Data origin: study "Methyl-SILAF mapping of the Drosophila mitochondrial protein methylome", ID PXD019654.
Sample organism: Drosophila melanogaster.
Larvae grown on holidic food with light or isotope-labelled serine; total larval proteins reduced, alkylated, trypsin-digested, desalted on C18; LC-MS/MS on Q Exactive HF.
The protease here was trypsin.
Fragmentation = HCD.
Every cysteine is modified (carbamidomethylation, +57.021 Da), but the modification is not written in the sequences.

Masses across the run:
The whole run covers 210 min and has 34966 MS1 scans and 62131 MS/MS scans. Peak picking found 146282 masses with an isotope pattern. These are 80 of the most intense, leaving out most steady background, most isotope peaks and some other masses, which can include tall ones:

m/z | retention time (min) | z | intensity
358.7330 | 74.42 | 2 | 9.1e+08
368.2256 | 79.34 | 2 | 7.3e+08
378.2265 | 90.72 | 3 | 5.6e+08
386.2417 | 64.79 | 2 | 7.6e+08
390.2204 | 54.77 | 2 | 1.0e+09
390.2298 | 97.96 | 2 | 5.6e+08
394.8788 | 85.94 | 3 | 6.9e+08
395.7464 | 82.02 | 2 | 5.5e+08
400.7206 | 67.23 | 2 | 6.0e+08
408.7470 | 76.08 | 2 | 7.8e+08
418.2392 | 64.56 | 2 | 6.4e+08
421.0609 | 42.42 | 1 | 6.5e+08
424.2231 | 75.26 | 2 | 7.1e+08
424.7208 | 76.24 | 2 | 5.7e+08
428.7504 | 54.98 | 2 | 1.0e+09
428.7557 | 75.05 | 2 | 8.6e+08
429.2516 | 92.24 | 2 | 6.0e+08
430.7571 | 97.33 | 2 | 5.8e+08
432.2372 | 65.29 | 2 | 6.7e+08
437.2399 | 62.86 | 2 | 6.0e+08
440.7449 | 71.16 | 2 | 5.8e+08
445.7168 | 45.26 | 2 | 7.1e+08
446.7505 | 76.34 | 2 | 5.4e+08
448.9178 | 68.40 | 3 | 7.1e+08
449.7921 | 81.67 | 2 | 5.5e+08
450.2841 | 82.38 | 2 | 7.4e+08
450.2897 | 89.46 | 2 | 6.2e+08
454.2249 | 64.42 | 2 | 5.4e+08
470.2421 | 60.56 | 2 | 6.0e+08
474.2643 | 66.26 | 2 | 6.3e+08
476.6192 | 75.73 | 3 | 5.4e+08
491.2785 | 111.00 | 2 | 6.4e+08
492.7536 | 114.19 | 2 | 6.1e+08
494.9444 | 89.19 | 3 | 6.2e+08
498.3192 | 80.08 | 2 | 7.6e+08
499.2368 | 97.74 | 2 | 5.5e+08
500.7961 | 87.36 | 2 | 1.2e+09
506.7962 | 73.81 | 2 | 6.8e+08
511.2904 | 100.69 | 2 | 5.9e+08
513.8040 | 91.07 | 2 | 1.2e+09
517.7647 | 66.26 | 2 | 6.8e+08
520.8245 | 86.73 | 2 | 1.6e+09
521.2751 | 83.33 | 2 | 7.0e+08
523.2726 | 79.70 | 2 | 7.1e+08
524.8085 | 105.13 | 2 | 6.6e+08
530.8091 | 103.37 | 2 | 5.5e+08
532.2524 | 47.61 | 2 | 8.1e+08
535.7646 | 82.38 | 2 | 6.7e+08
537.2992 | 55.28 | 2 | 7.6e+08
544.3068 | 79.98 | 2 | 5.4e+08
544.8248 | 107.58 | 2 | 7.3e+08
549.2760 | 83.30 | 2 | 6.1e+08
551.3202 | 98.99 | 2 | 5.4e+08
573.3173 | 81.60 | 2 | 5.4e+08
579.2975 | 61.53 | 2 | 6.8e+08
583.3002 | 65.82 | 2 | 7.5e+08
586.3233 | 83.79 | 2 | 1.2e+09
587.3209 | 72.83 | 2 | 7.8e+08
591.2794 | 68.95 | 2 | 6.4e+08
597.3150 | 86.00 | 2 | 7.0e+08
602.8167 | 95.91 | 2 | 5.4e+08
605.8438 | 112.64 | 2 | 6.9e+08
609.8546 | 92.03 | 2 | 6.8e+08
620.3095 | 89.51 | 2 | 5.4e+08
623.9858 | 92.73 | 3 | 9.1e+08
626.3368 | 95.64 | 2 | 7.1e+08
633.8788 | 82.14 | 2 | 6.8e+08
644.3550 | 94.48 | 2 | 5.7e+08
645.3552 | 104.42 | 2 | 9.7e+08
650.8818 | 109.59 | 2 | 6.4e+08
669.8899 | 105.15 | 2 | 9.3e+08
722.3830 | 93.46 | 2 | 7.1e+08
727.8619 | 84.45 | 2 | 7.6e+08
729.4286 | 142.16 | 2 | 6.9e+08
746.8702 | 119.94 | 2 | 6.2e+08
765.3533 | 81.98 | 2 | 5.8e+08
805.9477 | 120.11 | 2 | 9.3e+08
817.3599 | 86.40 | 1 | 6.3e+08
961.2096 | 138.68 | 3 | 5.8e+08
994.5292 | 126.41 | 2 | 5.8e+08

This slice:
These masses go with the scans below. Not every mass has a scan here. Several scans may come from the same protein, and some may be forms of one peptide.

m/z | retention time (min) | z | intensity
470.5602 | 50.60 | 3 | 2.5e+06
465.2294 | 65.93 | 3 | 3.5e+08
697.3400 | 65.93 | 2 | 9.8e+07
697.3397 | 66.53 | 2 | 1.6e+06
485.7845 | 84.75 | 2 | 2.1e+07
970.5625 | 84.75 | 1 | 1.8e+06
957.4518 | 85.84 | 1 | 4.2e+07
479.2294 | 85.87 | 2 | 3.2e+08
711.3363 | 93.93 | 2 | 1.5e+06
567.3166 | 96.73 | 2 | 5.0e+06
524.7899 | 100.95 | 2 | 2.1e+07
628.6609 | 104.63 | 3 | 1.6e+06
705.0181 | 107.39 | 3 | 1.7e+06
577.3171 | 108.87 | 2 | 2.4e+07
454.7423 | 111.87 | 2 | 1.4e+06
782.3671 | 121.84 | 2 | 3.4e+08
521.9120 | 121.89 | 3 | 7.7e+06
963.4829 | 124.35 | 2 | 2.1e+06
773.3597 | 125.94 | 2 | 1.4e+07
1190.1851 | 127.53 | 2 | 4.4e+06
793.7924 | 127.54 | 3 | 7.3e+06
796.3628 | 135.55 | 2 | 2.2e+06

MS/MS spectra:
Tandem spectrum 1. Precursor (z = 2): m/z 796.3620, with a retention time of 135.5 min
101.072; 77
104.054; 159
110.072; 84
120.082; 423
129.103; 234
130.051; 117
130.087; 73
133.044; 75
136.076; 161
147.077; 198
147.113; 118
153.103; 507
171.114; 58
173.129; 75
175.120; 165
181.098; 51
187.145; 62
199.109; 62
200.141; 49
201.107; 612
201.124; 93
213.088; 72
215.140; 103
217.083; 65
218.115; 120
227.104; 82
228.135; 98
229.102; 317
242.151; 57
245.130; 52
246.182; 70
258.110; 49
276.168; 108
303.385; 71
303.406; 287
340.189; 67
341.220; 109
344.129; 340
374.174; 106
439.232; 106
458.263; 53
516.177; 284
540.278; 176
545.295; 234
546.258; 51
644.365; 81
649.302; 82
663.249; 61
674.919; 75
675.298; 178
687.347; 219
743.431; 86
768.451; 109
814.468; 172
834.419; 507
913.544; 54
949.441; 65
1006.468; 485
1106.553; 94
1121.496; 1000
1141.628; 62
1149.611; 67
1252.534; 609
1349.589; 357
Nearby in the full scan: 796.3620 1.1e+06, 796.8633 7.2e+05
Ions assigned:
y1+ +R	175.12
y2+ +T	276.17
y3+ +Y	439.23
y4+ +T	540.28
y5+ +F	687.35
y6+ +F	834.42
y7+ +D	949.44
y8+ +G	1006.47
y9+ +D	1121.50
y10+ +M	1252.53
y11+ +P	1349.59
y11++	675.30
b1+ +[+27.9949]-T	130.05
b3+ +IP	340.19
a2+	215.14
int(PM-CO)	201.11
int(PM)	229.10
int(PMD)	344.13
int(PMDGD)	516.18
int(PMDGDF)	663.25
immonium M	104.05
immonium F	120.08
immonium Y	136.08
Match: [+27.9949]-TIPMDGDFFTYTR - highly likely
From: aldehyde dehydrogenase (NAD(+)) (Q4QPQ0)

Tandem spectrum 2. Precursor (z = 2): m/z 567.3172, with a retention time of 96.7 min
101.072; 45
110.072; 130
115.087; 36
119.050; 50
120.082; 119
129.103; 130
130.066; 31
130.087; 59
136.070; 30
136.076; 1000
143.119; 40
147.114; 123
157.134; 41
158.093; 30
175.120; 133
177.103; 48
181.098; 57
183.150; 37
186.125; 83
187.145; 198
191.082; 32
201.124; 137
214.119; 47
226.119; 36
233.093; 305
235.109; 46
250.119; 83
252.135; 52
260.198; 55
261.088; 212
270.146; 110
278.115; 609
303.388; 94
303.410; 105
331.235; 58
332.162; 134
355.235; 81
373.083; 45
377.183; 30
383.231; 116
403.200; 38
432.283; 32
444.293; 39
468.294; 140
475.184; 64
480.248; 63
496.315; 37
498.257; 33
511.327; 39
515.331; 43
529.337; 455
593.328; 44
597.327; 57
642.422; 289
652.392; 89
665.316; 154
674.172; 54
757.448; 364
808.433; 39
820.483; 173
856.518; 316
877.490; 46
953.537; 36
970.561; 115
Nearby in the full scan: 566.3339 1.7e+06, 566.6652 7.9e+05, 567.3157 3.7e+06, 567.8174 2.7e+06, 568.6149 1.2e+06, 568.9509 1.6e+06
Ions assigned:
y1+ +K	147.11
y2+ +I	260.20
y3+ +A	331.24
y4+ +T	432.28
y5+ +P	529.34
y6+ +L	642.42
y7+ +D	757.45
y8+ +V	856.52
y9+ +N	970.56
b2+ +YN	278.12
b3+ +V	377.18
y1-H2O+	129.10
y1-NH3+	130.09
y5-H2O+	511.33
y9-NH3+	953.54
b2-NH3+	261.09
b4-NH3+	475.18
a2+	250.12
int(NV-CO)	186.13
int(NV)	214.12
int(PTA-H2O)	252.14
int(PTA)	270.15
int(LPTA)	383.23
immonium Y	136.08
Match: YNVDLPTAIK - almost certain
From: aldehyde dehydrogenase (NAD(+)) (Q4QPQ0)

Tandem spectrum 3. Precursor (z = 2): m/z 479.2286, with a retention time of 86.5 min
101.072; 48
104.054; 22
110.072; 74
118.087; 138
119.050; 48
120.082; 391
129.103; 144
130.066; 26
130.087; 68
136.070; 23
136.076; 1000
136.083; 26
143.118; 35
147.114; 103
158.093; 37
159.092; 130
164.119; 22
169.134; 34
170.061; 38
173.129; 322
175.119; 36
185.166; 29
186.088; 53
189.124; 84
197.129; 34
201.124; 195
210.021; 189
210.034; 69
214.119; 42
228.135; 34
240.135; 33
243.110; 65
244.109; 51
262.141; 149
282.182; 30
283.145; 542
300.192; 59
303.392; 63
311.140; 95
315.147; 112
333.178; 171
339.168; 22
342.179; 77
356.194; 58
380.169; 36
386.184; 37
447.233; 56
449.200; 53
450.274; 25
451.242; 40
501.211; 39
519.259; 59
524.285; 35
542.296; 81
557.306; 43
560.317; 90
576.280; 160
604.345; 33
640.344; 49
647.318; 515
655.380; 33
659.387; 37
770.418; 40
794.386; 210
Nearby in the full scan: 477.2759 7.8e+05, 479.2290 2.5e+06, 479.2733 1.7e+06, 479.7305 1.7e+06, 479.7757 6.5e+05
Ions assigned:
y1+ +K	147.11
y2+ +D	262.14
y3+ +A	333.18
y4+ +W	519.26
y5+ +G	576.28
y6+ +A	647.32
y7+ +F	794.39
b2+ +YF	311.14
y1-H2O+	129.10
y1-NH3+	130.09
a2+	283.15
int(GW)	244.11
int(AGW)	315.15
int(AGWA)	386.18
immonium F	120.08
immonium Y	136.08
immonium W	159.09
Match: YFAGWADK - almost certain
From: aldehyde dehydrogenase (NAD(+)) (Q4QPQ0)

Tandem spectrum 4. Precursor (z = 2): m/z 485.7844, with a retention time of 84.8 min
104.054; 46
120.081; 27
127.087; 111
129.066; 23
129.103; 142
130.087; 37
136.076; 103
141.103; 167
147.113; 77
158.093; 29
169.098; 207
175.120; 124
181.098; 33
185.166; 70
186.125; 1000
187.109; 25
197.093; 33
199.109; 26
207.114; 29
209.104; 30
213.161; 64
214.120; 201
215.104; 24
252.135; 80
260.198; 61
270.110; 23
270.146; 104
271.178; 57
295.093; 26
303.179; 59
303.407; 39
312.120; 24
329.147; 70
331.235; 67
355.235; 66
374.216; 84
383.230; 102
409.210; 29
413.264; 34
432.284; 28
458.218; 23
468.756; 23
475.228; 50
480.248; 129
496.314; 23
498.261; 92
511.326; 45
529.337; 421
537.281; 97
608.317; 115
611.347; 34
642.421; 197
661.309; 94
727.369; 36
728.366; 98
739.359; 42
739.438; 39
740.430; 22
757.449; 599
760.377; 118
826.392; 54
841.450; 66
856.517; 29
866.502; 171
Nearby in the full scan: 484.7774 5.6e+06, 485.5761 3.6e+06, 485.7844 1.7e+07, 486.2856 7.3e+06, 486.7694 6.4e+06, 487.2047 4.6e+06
Relative to scan 2, this peptide measures about 163.07 Da lighter. Shared peaks include scan 2's y1+, y2+, y3+, y4+, y5+, y6+, y7+ and y8+. Shifted by that mass: scan 2's b3+ to 214.12 (b2+ here).
Ions assigned:
y1+ +K	147.11
y2+ +I	260.20
y3+ +A	331.24
y4+ +T	432.28
y5+ +P	529.34
y6+ +L	642.42
y7+ +D	757.45
y8+ +V	856.52
b2+ +NV	214.12
b3+ +D	329.15
y1-H2O+	129.10
y1-NH3+	130.09
y5-H2O+	511.33
y7-H2O+	739.44
b2-NH3+	197.09
b3-NH3+	312.12
a2+	186.13
int(PT-H2O)	181.10
int(VD-CO)	187.11
int(PT)	199.11
int(VD)	215.10
int(PTA-H2O)	252.14
int(PTA)	270.15
int(LPTA)	383.23
Match: NVDLPTAIK - almost certain
From: aldehyde dehydrogenase (NAD(+)) (Q4QPQ0)

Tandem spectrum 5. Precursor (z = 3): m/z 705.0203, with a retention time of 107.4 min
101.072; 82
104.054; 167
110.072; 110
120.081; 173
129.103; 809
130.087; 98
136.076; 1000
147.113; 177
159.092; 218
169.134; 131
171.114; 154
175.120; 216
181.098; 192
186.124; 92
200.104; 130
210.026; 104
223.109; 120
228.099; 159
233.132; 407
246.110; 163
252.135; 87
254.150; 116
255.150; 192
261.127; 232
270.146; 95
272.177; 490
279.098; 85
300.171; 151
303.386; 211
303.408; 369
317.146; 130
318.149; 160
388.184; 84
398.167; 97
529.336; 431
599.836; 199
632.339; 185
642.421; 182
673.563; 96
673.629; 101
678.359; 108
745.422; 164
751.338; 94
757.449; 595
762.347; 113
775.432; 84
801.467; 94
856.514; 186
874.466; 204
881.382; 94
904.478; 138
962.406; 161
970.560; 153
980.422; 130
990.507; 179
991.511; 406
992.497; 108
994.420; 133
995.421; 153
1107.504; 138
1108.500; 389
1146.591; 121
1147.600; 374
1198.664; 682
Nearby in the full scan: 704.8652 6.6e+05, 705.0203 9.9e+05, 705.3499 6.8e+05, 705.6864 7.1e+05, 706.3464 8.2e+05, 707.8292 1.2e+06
Against scan 2, this peptide measures about 979.42 Da heavier. Shared peaks include scan 2's y1+, y5+, y6+, y7+, y8+ and y9+.
Ions assigned:
y1+ +K	147.11
y5+	529.34
y6+ +L	642.42
y7+ +D	757.45
y8+ +V	856.51
y9+ +N	970.56
b7+	762.35
b9+ +MS	980.42
y1-H2O+	129.10
y1-NH3+	130.09
y18-H2O++	990.51
b4-NH3+	398.17
b9-H2O+	962.41
int(PTA-H2O)	252.14
int(PTA)	270.15
immonium M	104.05
immonium Y	136.08
Match: DNGKPYSMSYNVDLPTAIK - highly likely
From: aldehyde dehydrogenase (NAD(+)) (Q4QPQ0)

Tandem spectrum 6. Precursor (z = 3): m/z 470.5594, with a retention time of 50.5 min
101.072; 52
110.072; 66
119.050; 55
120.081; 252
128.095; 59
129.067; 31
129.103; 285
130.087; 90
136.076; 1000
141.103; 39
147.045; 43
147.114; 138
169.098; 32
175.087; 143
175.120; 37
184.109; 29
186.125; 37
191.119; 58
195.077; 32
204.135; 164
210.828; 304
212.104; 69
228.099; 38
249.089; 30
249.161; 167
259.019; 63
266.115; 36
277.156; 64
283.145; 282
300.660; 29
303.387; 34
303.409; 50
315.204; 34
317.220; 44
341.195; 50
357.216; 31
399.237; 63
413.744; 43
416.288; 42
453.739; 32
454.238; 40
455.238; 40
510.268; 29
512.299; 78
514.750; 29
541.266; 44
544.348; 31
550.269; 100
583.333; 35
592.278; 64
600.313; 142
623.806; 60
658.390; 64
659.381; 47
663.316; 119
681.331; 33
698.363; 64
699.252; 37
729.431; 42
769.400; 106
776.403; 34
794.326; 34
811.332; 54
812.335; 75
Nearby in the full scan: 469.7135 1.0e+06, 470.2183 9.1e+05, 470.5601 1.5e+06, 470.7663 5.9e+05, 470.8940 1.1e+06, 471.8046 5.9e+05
Ions assigned:
y1+ +K	147.11
y2+ +G	204.14
y3+ +H	341.20
y4+ +N	455.24
y5+ +K	583.33
y6+ +D	698.36
y7+ +A	769.40
y9++ +GW[+15.9949]	514.75
y10++ +A	550.27
y11++ +F	623.81
y1-H2O+	129.10
y1-NH3+	130.09
y2-H2O+	186.13
y6-NH3+	681.33
y10-H2O++	541.27
a2+	283.15
int(AG-CO)	101.07
int(AG)	129.07
immonium H	110.07
immonium F	120.08
immonium Y	136.08
Match: YFAGW[+15.9949]ADKNHGK - more likely than not
From: aldehyde dehydrogenase (NAD(+)) (Q4QPQ0), if the peptide is right

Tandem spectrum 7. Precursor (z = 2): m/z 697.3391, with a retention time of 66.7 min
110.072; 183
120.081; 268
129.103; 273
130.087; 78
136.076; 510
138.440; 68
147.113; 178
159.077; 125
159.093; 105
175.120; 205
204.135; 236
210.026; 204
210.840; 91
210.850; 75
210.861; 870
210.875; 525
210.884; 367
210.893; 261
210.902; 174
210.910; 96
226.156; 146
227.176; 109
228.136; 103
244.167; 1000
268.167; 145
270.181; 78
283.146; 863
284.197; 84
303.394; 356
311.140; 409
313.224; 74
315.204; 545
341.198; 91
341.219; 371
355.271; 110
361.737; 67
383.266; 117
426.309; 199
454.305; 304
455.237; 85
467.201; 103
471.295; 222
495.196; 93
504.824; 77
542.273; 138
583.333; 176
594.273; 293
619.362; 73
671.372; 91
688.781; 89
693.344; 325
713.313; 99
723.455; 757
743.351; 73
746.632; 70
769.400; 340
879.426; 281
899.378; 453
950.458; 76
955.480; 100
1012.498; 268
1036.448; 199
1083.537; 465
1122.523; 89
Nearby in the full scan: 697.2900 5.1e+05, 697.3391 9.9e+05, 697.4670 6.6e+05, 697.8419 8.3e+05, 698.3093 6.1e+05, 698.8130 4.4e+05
Compared with scan 3, the neutral mass is about 436.22 Da heavier. Recurring here: scan 3's b2+ and y1+. Moved by the same mass: scan 3's y3+ to 769.40 (y7+ here), y4+ to 955.48 (y8+ here), y5+ to 1012.50 (y9+ here), y6+ to 1083.54 (y10+ here).
Ions assigned:
y1+ +K	147.11
y2+ +G	204.14
y3+ +H	341.20
y4+ +N	455.24
y5+ +K	583.33
y7+ +AD	769.40
y8+ +W	955.48
y9+ +G	1012.50
y10+ +A	1083.54
y10++	542.27
b2+ +YF	311.14
y1-H2O+	129.10
y1-NH3+	130.09
b9-NH3+	1036.45
a2+	283.15
immonium H	110.07
immonium F	120.08
immonium Y	136.08
immonium W	159.09
Match: YFAGWADKNHGK - almost certain
From: aldehyde dehydrogenase (NAD(+)) (Q4QPQ0)

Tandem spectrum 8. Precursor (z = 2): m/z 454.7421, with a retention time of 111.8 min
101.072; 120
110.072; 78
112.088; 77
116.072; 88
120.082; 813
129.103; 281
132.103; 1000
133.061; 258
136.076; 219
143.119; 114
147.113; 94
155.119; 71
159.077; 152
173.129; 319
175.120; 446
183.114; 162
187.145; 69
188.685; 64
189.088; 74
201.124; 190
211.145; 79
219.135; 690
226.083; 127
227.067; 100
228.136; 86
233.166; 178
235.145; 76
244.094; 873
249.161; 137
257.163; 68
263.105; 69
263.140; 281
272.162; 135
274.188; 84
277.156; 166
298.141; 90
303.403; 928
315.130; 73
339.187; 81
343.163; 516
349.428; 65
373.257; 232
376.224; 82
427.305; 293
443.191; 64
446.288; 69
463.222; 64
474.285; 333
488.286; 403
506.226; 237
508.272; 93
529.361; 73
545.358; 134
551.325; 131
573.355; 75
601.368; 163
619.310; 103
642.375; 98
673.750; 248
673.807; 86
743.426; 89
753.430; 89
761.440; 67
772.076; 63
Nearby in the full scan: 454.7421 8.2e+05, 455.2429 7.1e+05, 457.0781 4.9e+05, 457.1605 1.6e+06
Ions assigned:
y1+ +L	132.10
y2+ +S	219.14
b2+ +DQ	244.09
b3+ +V	343.16
b4+ +Y	506.23
b5+ +L	619.31
y2-H2O+	201.12
y3-H2O+	272.16
b2-H2O+	226.08
b2-NH3+	227.07
int(VYL)	376.22
immonium Q	101.07
immonium Y	136.08
Match: DQVYLASL - almost certain
From: aldehyde dehydrogenase (NAD(+)) (Q4QPQ0)

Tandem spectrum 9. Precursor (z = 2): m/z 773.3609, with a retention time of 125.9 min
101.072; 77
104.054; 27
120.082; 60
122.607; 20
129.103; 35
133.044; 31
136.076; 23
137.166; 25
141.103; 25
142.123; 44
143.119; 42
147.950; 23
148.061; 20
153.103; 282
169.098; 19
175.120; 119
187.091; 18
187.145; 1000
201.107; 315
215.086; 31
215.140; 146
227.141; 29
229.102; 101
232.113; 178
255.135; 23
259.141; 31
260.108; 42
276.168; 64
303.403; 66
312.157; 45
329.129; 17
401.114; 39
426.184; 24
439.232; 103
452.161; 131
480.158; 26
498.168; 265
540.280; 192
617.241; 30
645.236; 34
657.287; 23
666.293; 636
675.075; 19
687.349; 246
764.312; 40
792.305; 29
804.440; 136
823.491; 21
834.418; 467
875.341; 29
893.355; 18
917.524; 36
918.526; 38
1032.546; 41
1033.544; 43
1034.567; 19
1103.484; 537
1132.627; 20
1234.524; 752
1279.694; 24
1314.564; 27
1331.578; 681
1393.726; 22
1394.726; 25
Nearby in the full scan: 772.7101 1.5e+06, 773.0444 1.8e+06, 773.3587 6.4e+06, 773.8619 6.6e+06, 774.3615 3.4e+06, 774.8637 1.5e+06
Compared with scan 1, the neutral mass is about 46.00 Da lighter. Recurring here: scan 1's y1+, y2+, y3+, y4+, y5+ and y6+.
Ions assigned:
y1+ +R	175.12
y2+ +T	276.17
y3+ +Y	439.23
y4+ +T	540.28
y5+ +F	687.35
y6+ +F	834.42
y9+ +DGD[-18.0106]	1103.48
y10+ +M	1234.52
y11+ +P	1331.58
y11++	666.29
b2+ +TI	215.14
y2-NH3+	259.14
y11-H2O++	657.29
a2+	187.15
int(PM-CO)	201.11
int(PM)	229.10
int(MDGD[-18.0106])	401.11
int(PMDGD[-18.0106])	498.17
int(PMDGD[-18.0106]F)	645.24
immonium M	104.05
immonium F	120.08
immonium Y	136.08
Match: TIPMDGD[-18.0106]FFTYTR - about even or TIPMD[-18.0106]GDFFTYTR - about even
From: aldehyde dehydrogenase (NAD(+)) (Q4QPQ0)

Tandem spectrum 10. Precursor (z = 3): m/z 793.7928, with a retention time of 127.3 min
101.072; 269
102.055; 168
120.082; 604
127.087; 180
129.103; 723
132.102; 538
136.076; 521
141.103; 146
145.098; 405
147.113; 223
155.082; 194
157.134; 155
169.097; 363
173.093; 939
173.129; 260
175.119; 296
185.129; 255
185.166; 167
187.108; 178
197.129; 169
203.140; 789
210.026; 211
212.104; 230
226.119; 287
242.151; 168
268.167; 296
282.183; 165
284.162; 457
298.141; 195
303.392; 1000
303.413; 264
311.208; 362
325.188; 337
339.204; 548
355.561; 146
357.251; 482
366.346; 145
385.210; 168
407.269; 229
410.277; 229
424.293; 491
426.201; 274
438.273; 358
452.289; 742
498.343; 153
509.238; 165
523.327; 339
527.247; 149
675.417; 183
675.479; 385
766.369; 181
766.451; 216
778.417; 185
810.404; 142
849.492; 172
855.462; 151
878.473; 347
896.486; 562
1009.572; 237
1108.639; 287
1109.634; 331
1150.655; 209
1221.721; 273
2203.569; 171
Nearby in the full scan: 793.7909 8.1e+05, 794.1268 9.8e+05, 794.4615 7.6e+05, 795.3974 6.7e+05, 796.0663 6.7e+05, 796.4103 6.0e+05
Ions assigned:
y1+ +L	132.10
y2+ +A	203.14
b3+ +LGP	268.17
b4+ +A	339.20
b5+ +L	452.29
b6+ +A	523.33
b10+	896.49
b11+ +I	1009.57
b12+ +V	1108.64
b13+ +L	1221.72
b14++ +K	675.42
y2-H2O+	185.13
b9-NH3+	778.42
b10-H2O+	878.47
a4+	311.21
a5+	424.29
int(GPA)	226.12
int(PAL)	282.18
int(PAE)	298.14
int(LKPA)	410.28
int(PAEQ)	426.20
int(PAEQT)	527.25
immonium Q	101.07
immonium E	102.06
b12+ iso1	1109.63
Match: LGPALATGNTIVLKPAEQTSLTAL - highly likely
From: aldehyde dehydrogenase (NAD(+)) (Q4QPQ0)

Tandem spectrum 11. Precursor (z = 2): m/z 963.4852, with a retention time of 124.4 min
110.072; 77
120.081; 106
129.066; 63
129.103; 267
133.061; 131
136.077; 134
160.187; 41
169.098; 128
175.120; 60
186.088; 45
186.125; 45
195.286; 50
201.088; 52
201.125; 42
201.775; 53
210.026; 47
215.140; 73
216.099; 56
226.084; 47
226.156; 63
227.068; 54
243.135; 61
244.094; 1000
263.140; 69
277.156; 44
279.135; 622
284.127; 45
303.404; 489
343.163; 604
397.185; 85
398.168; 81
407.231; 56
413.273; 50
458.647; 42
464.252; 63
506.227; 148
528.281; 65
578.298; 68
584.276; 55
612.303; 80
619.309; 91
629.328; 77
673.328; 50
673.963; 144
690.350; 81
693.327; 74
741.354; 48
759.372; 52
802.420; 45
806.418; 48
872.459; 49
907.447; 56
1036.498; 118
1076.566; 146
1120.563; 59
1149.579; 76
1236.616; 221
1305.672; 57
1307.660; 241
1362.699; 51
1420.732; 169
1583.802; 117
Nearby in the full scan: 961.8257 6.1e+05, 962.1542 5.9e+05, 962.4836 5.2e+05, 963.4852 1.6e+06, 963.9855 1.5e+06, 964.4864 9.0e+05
Against scan 8, the neutral mass is about 1017.49 Da heavier. Recurring here: scan 8's b2+, b3+, b4+ and b5+. Shifted by that mass: that scan's y1+ to 1149.58 (y10+ here), y2+ to 1236.62 (y11+ here).
Ions assigned:
y2+ +PY	279.14
y3+ +K	407.23
y4+ +G	464.25
y5+ +N	578.30
y6+ +D	693.33
y8+ +TL	907.45
y9+ +E	1036.50
y10+ +L	1149.58
y11+ +S	1236.62
y12+ +A	1307.66
y13+ +L	1420.73
y14+ +Y	1583.80
b2+ +DQ	244.09
b3+ +V	343.16
b4+ +Y	506.23
b5+ +L	619.31
b6+ +A	690.35
b10+	1120.56
b2-H2O+	226.08
b2-NH3+	227.07
b6-NH3+	673.33
b7-H2O+	759.37
b8-H2O+	872.46
a2+	216.10
int(GK)	186.13
int(SL)	201.13
int(TL)	215.14
int(KP)	226.16
int(LE)	243.14
int(VY)	263.14
int(YL)	277.16
immonium Y	136.08
Match: DQVYLASLETLDNGKPY - almost certain
From: aldehyde dehydrogenase (NAD(+)) (Q4QPQ0)

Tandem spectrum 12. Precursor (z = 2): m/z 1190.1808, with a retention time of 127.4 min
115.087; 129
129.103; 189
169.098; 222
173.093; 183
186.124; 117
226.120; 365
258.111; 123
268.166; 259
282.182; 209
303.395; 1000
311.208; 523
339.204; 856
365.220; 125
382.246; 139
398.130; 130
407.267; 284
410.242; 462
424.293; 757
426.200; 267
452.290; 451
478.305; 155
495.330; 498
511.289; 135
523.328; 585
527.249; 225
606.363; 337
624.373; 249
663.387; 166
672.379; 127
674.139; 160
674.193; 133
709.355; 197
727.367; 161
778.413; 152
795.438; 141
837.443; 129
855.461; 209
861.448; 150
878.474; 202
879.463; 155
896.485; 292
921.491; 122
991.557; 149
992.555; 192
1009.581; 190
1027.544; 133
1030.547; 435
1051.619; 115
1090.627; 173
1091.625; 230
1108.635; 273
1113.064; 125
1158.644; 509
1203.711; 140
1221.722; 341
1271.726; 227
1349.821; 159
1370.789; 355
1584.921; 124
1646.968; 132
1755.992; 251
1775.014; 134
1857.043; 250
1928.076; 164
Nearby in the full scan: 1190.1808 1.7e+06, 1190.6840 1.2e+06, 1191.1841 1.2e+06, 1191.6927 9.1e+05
The same neutral mass as scan 10, in a different charge state and at about the same time. The peaks in common include scan 10's b3+, b4+, b5+, b6+, b10+, b11+, b12+ and b13+.
Ions assigned:
y10+	1030.55
y11+ +K	1158.64
y12+ +L	1271.73
y13+ +V	1370.79
y15+ +TI	1584.92
y17+ +GN	1755.99
y18+ +T	1857.04
y19+ +A	1928.08
b3+ +LGP	268.17
b4+ +A	339.20
b5+ +L	452.29
b6+ +A	523.33
b7+ +T	624.37
b9+ +GN	795.44
b10+ +T	896.49
b11+ +I	1009.58
b12+ +V	1108.64
b13+ +L	1221.72
b14+ +K	1349.82
b17+ +PAE	1646.97
b18+ +Q	1775.01
b7-H2O+	606.36
b8-H2O+	663.39
b9-NH3+	778.41
b10-H2O+	878.47
b10-NH3+	879.46
b11-H2O+	991.56
b11-NH3+	992.56
b12-H2O+	1090.63
b12-NH3+	1091.63
b13-H2O+	1203.71
a4+	311.21
a5+	424.29
a6+	495.33
int(PA)	169.10
int(AT)	173.09
int(GPA)	226.12
int(EQ)	258.11
int(PAL)	282.18
int(PAEQ)	426.20
int(PALATG)	511.29
int(PAEQT)	527.25
Match: LGPALATGNTIVLKPAEQTSLTAL - almost certain
From: aldehyde dehydrogenase (NAD(+)) (Q4QPQ0)

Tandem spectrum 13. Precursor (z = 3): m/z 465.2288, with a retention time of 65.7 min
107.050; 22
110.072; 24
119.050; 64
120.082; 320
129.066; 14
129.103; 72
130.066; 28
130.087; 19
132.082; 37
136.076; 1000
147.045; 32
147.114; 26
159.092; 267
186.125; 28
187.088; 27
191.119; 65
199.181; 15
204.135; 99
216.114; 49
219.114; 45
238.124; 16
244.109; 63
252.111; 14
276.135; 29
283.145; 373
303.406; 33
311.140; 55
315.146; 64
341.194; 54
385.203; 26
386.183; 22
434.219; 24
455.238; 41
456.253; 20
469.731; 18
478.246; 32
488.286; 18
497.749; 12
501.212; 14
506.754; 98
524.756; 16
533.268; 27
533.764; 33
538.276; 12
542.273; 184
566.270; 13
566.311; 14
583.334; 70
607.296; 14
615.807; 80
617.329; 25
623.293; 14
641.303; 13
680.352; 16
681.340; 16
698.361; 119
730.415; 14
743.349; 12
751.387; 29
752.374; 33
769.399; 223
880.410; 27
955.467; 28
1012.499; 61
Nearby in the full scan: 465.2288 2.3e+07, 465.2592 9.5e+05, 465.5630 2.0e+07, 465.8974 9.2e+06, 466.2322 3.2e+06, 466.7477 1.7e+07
The same neutral mass as scan 7, at another charge. The peaks in common include scan 7's y1+, y2+, y3+, y4+, y5+, y7+, y9+ and y10++.
Ions assigned:
y1+ +K	147.11
y2+ +G	204.14
y3+ +H	341.19
y4+ +N	455.24
y5+ +K	583.33
y6+ +D	698.36
y7+ +A	769.40
y7++	385.20
y8++ +W	478.25
y9+ +G	1012.50
y9++	506.75
y10++ +A	542.27
y11++ +F	615.81
b2+ +YF	311.14
y1-H2O+	129.10
y1-NH3+	130.09
y2-H2O+	186.13
y5-NH3+	566.31
y6-H2O+	680.35
y6-NH3+	681.34
y7-H2O+	751.39
y7-NH3+	752.37
y8-NH3++	469.73
y9-H2O++	497.75
y10-H2O++	533.27
y10-NH3++	533.76
y11-NH3++	607.30
a2+	283.15
int(AG)	129.07
int(FA-CO)	191.12
int(GW-CO)	216.11
int(FA)	219.11
int(GW)	244.11
int(NH)	252.11
int(FAG)	276.14
int(AGW)	315.15
int(AGWA)	386.18
immonium H	110.07
immonium F	120.08
immonium Y	136.08
immonium W	159.09
Match: YFAGWADKNHGK - almost certain
From: aldehyde dehydrogenase (NAD(+)) (Q4QPQ0)

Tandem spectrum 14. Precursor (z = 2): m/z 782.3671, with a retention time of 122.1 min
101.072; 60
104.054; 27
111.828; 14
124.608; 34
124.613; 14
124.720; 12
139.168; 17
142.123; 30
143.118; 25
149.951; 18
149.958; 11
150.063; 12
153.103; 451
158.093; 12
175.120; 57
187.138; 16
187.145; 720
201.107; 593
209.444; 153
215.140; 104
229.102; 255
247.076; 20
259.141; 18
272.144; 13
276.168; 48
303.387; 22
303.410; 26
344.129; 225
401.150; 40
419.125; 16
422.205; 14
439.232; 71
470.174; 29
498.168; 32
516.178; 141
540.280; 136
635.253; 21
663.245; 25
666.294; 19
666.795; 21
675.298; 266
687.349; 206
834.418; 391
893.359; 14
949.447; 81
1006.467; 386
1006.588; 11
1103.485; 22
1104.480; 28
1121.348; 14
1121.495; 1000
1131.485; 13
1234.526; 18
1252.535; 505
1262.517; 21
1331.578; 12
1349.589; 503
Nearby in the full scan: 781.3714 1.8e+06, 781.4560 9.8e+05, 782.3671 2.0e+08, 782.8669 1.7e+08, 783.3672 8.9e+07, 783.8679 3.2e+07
Relative to scan 1, this peptide measures about 27.99 Da lighter. Shared peaks include that scan's y5+, y6+, y7+, y8+, y9+, y10+, y11+ and y11++.
Ions assigned:
y1+ +R	175.12
y2+ +T	276.17
y3+ +Y	439.23
y4+ +T	540.28
y5+ +F	687.35
y6+ +F	834.42
y7+ +D	949.45
y8+ +G	1006.47
y9+ +D	1121.50
y10+ +M	1252.54
y11+ +P	1349.59
y11++	675.30
b2+ +TI	215.14
y1-NH3+	158.09
y2-NH3+	259.14
y3-NH3+	422.21
y9-H2O+	1103.49
y10-H2O+	1234.53
y11-H2O+	1331.58
y11-H2O++	666.29
a2+	187.15
int(PM-CO)	201.11
int(PM)	229.10
int(MD)	247.08
int(PMD)	344.13
int(PMDG)	401.15
int(MDGD)	419.13
int(PMDGD)	516.18
int(PMDGDF)	663.25
immonium M	104.05
y11-H2O++ iso1	666.80
y9-H2O+ iso1	1104.48
Match: TIPMDGDFFTYTR - almost certain
From: aldehyde dehydrogenase (NAD(+)) (Q4QPQ0)

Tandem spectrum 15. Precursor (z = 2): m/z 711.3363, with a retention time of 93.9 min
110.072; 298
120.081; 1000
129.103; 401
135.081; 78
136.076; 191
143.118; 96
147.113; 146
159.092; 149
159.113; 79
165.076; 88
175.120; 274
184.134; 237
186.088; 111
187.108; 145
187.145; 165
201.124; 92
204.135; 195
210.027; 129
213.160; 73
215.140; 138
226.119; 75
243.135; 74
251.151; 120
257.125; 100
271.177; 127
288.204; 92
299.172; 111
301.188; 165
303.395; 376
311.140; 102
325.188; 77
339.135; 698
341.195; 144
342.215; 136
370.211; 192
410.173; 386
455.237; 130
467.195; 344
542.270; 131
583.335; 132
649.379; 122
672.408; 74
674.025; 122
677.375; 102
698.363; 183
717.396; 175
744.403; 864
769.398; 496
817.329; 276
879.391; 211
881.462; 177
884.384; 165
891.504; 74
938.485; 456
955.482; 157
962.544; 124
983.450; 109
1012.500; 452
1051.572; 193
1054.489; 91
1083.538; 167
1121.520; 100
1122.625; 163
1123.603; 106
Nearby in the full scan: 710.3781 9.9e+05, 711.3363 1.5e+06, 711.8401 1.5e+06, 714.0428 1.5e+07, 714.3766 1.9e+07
Relative to scan 13, the neutral mass is about 27.99 Da heavier. Recurring here: scan 13's y2+, y3+, y4+, y5+, y6+, y7+, y9+ and y10++. Shifted by that mass: scan 13's b2+ to 339.14.
Ions assigned:
y1+ +K	147.11
y2+ +G	204.14
y3+ +H	341.20
y4+ +N	455.24
y5+ +K	583.34
y6+ +D	698.36
y7+ +A	769.40
y8+ +W	955.48
y9+ +G	1012.50
y10+ +A	1083.54
y10++	542.27
b2+ +[+27.9949]-YF	339.14
b3+ +A	410.17
b4+ +G	467.20
y1-H2O+	129.10
y2-NH3+	187.11
a2+	311.14
immonium H	110.07
immonium F	120.08
immonium Y	136.08
immonium W	159.09
Match: [+27.9949]-YFAGWADKNHGK - highly likely
From: aldehyde dehydrogenase (NAD(+)) (Q4QPQ0)

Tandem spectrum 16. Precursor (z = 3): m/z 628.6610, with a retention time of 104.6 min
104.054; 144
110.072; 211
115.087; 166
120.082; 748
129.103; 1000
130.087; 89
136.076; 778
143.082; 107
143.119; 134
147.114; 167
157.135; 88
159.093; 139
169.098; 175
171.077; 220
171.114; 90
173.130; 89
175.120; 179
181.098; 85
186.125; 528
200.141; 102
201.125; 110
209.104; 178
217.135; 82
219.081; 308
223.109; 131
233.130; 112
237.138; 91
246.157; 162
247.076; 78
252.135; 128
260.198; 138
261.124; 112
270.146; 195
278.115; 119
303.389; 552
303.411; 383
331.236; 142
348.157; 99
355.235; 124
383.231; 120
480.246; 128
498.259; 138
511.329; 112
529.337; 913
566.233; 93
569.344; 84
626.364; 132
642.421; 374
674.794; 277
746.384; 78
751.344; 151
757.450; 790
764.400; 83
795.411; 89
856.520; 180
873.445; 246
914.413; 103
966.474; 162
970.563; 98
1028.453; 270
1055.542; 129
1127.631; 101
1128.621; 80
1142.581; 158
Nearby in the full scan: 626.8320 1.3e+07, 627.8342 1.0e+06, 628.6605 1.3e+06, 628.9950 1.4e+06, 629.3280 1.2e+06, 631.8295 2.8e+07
Relative to scan 5, this peptide measures about 229.08 Da lighter. Recurring here: scan 5's y1+, y5+, y6+, y7+, y8+ and y9+. Moved by the same mass: that scan's b9+ to 751.34 (b7+ here).
Ions assigned:
y1+ +K	147.11
y2+ +I	260.20
y3+ +A	331.24
y5+ +PT	529.34
y6+ +L	642.42
y7+ +D	757.45
y8+ +V	856.52
y9+ +N	970.56
b2+ +GK	186.13
b7+	751.34
b8+ +Y	914.41
b9+ +N	1028.45
y1-H2O+	129.10
y1-NH3+	130.09
y5-H2O+	511.33
b2-NH3+	169.10
int(PTA-H2O)	252.14
int(PTA)	270.15
int(PYS)	348.16
int(LPTA)	383.23
int(PYSMS)	566.23
immonium M	104.05
immonium Y	136.08
Match: GKPYSMSYNVDLPTAIK - almost certain
From: aldehyde dehydrogenase (NAD(+)) (Q4QPQ0)

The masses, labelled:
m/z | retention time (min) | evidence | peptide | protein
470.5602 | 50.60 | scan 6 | YFAGW[+15.9949]ADKNHGK (uncertain) | aldehyde dehydrogenase (NAD(+)) (Q4QPQ0), if the peptide is right
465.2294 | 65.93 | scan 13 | YFAGWADKNHGK | aldehyde dehydrogenase (NAD(+)) (Q4QPQ0)
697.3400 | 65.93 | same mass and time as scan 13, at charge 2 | YFAGWADKNHGK | aldehyde dehydrogenase (NAD(+)) (Q4QPQ0)
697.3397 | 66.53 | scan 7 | YFAGWADKNHGK | aldehyde dehydrogenase (NAD(+)) (Q4QPQ0)
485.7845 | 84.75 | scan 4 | NVDLPTAIK | aldehyde dehydrogenase (NAD(+)) (Q4QPQ0)
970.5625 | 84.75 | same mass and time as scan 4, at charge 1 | NVDLPTAIK | aldehyde dehydrogenase (NAD(+)) (Q4QPQ0)
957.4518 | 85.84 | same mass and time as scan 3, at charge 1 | YFAGWADK | aldehyde dehydrogenase (NAD(+)) (Q4QPQ0)
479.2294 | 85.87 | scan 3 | YFAGWADK | aldehyde dehydrogenase (NAD(+)) (Q4QPQ0)
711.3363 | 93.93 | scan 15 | [+27.9949]-YFAGWADKNHGK | aldehyde dehydrogenase (NAD(+)) (Q4QPQ0)
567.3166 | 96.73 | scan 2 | YNVDLPTAIK | aldehyde dehydrogenase (NAD(+)) (Q4QPQ0)
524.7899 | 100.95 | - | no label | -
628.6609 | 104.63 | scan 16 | GKPYSMSYNVDLPTAIK | aldehyde dehydrogenase (NAD(+)) (Q4QPQ0)
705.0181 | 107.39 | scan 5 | DNGKPYSMSYNVDLPTAIK | aldehyde dehydrogenase (NAD(+)) (Q4QPQ0)
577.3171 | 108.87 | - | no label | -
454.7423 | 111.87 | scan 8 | DQVYLASL | aldehyde dehydrogenase (NAD(+)) (Q4QPQ0)
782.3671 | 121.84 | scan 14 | TIPMDGDFFTYTR | aldehyde dehydrogenase (NAD(+)) (Q4QPQ0)
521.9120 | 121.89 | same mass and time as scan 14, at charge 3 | TIPMDGDFFTYTR | aldehyde dehydrogenase (NAD(+)) (Q4QPQ0)
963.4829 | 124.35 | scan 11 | DQVYLASLETLDNGKPY | aldehyde dehydrogenase (NAD(+)) (Q4QPQ0)
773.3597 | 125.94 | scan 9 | TIPMDGD[-18.0106]FFTYTR (site uncertain) | aldehyde dehydrogenase (NAD(+)) (Q4QPQ0)
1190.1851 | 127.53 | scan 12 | LGPALATGNTIVLKPAEQTSLTAL | aldehyde dehydrogenase (NAD(+)) (Q4QPQ0)
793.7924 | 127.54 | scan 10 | LGPALATGNTIVLKPAEQTSLTAL | aldehyde dehydrogenase (NAD(+)) (Q4QPQ0)
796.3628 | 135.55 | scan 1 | [+27.9949]-TIPMDGDFFTYTR | aldehyde dehydrogenase (NAD(+)) (Q4QPQ0)

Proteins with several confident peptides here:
- Scans 1, 2, 3, 4, 5, 7, 8, 9, 10, 11, 12, 13, 14, 15 and 16: 10 peptides of aldehyde dehydrogenase (NAD(+)) (Q4QPQ0). These scans cover residues 161-190, 194-218 and 242-265 of its 563 residues. Scan 6 may belong here too.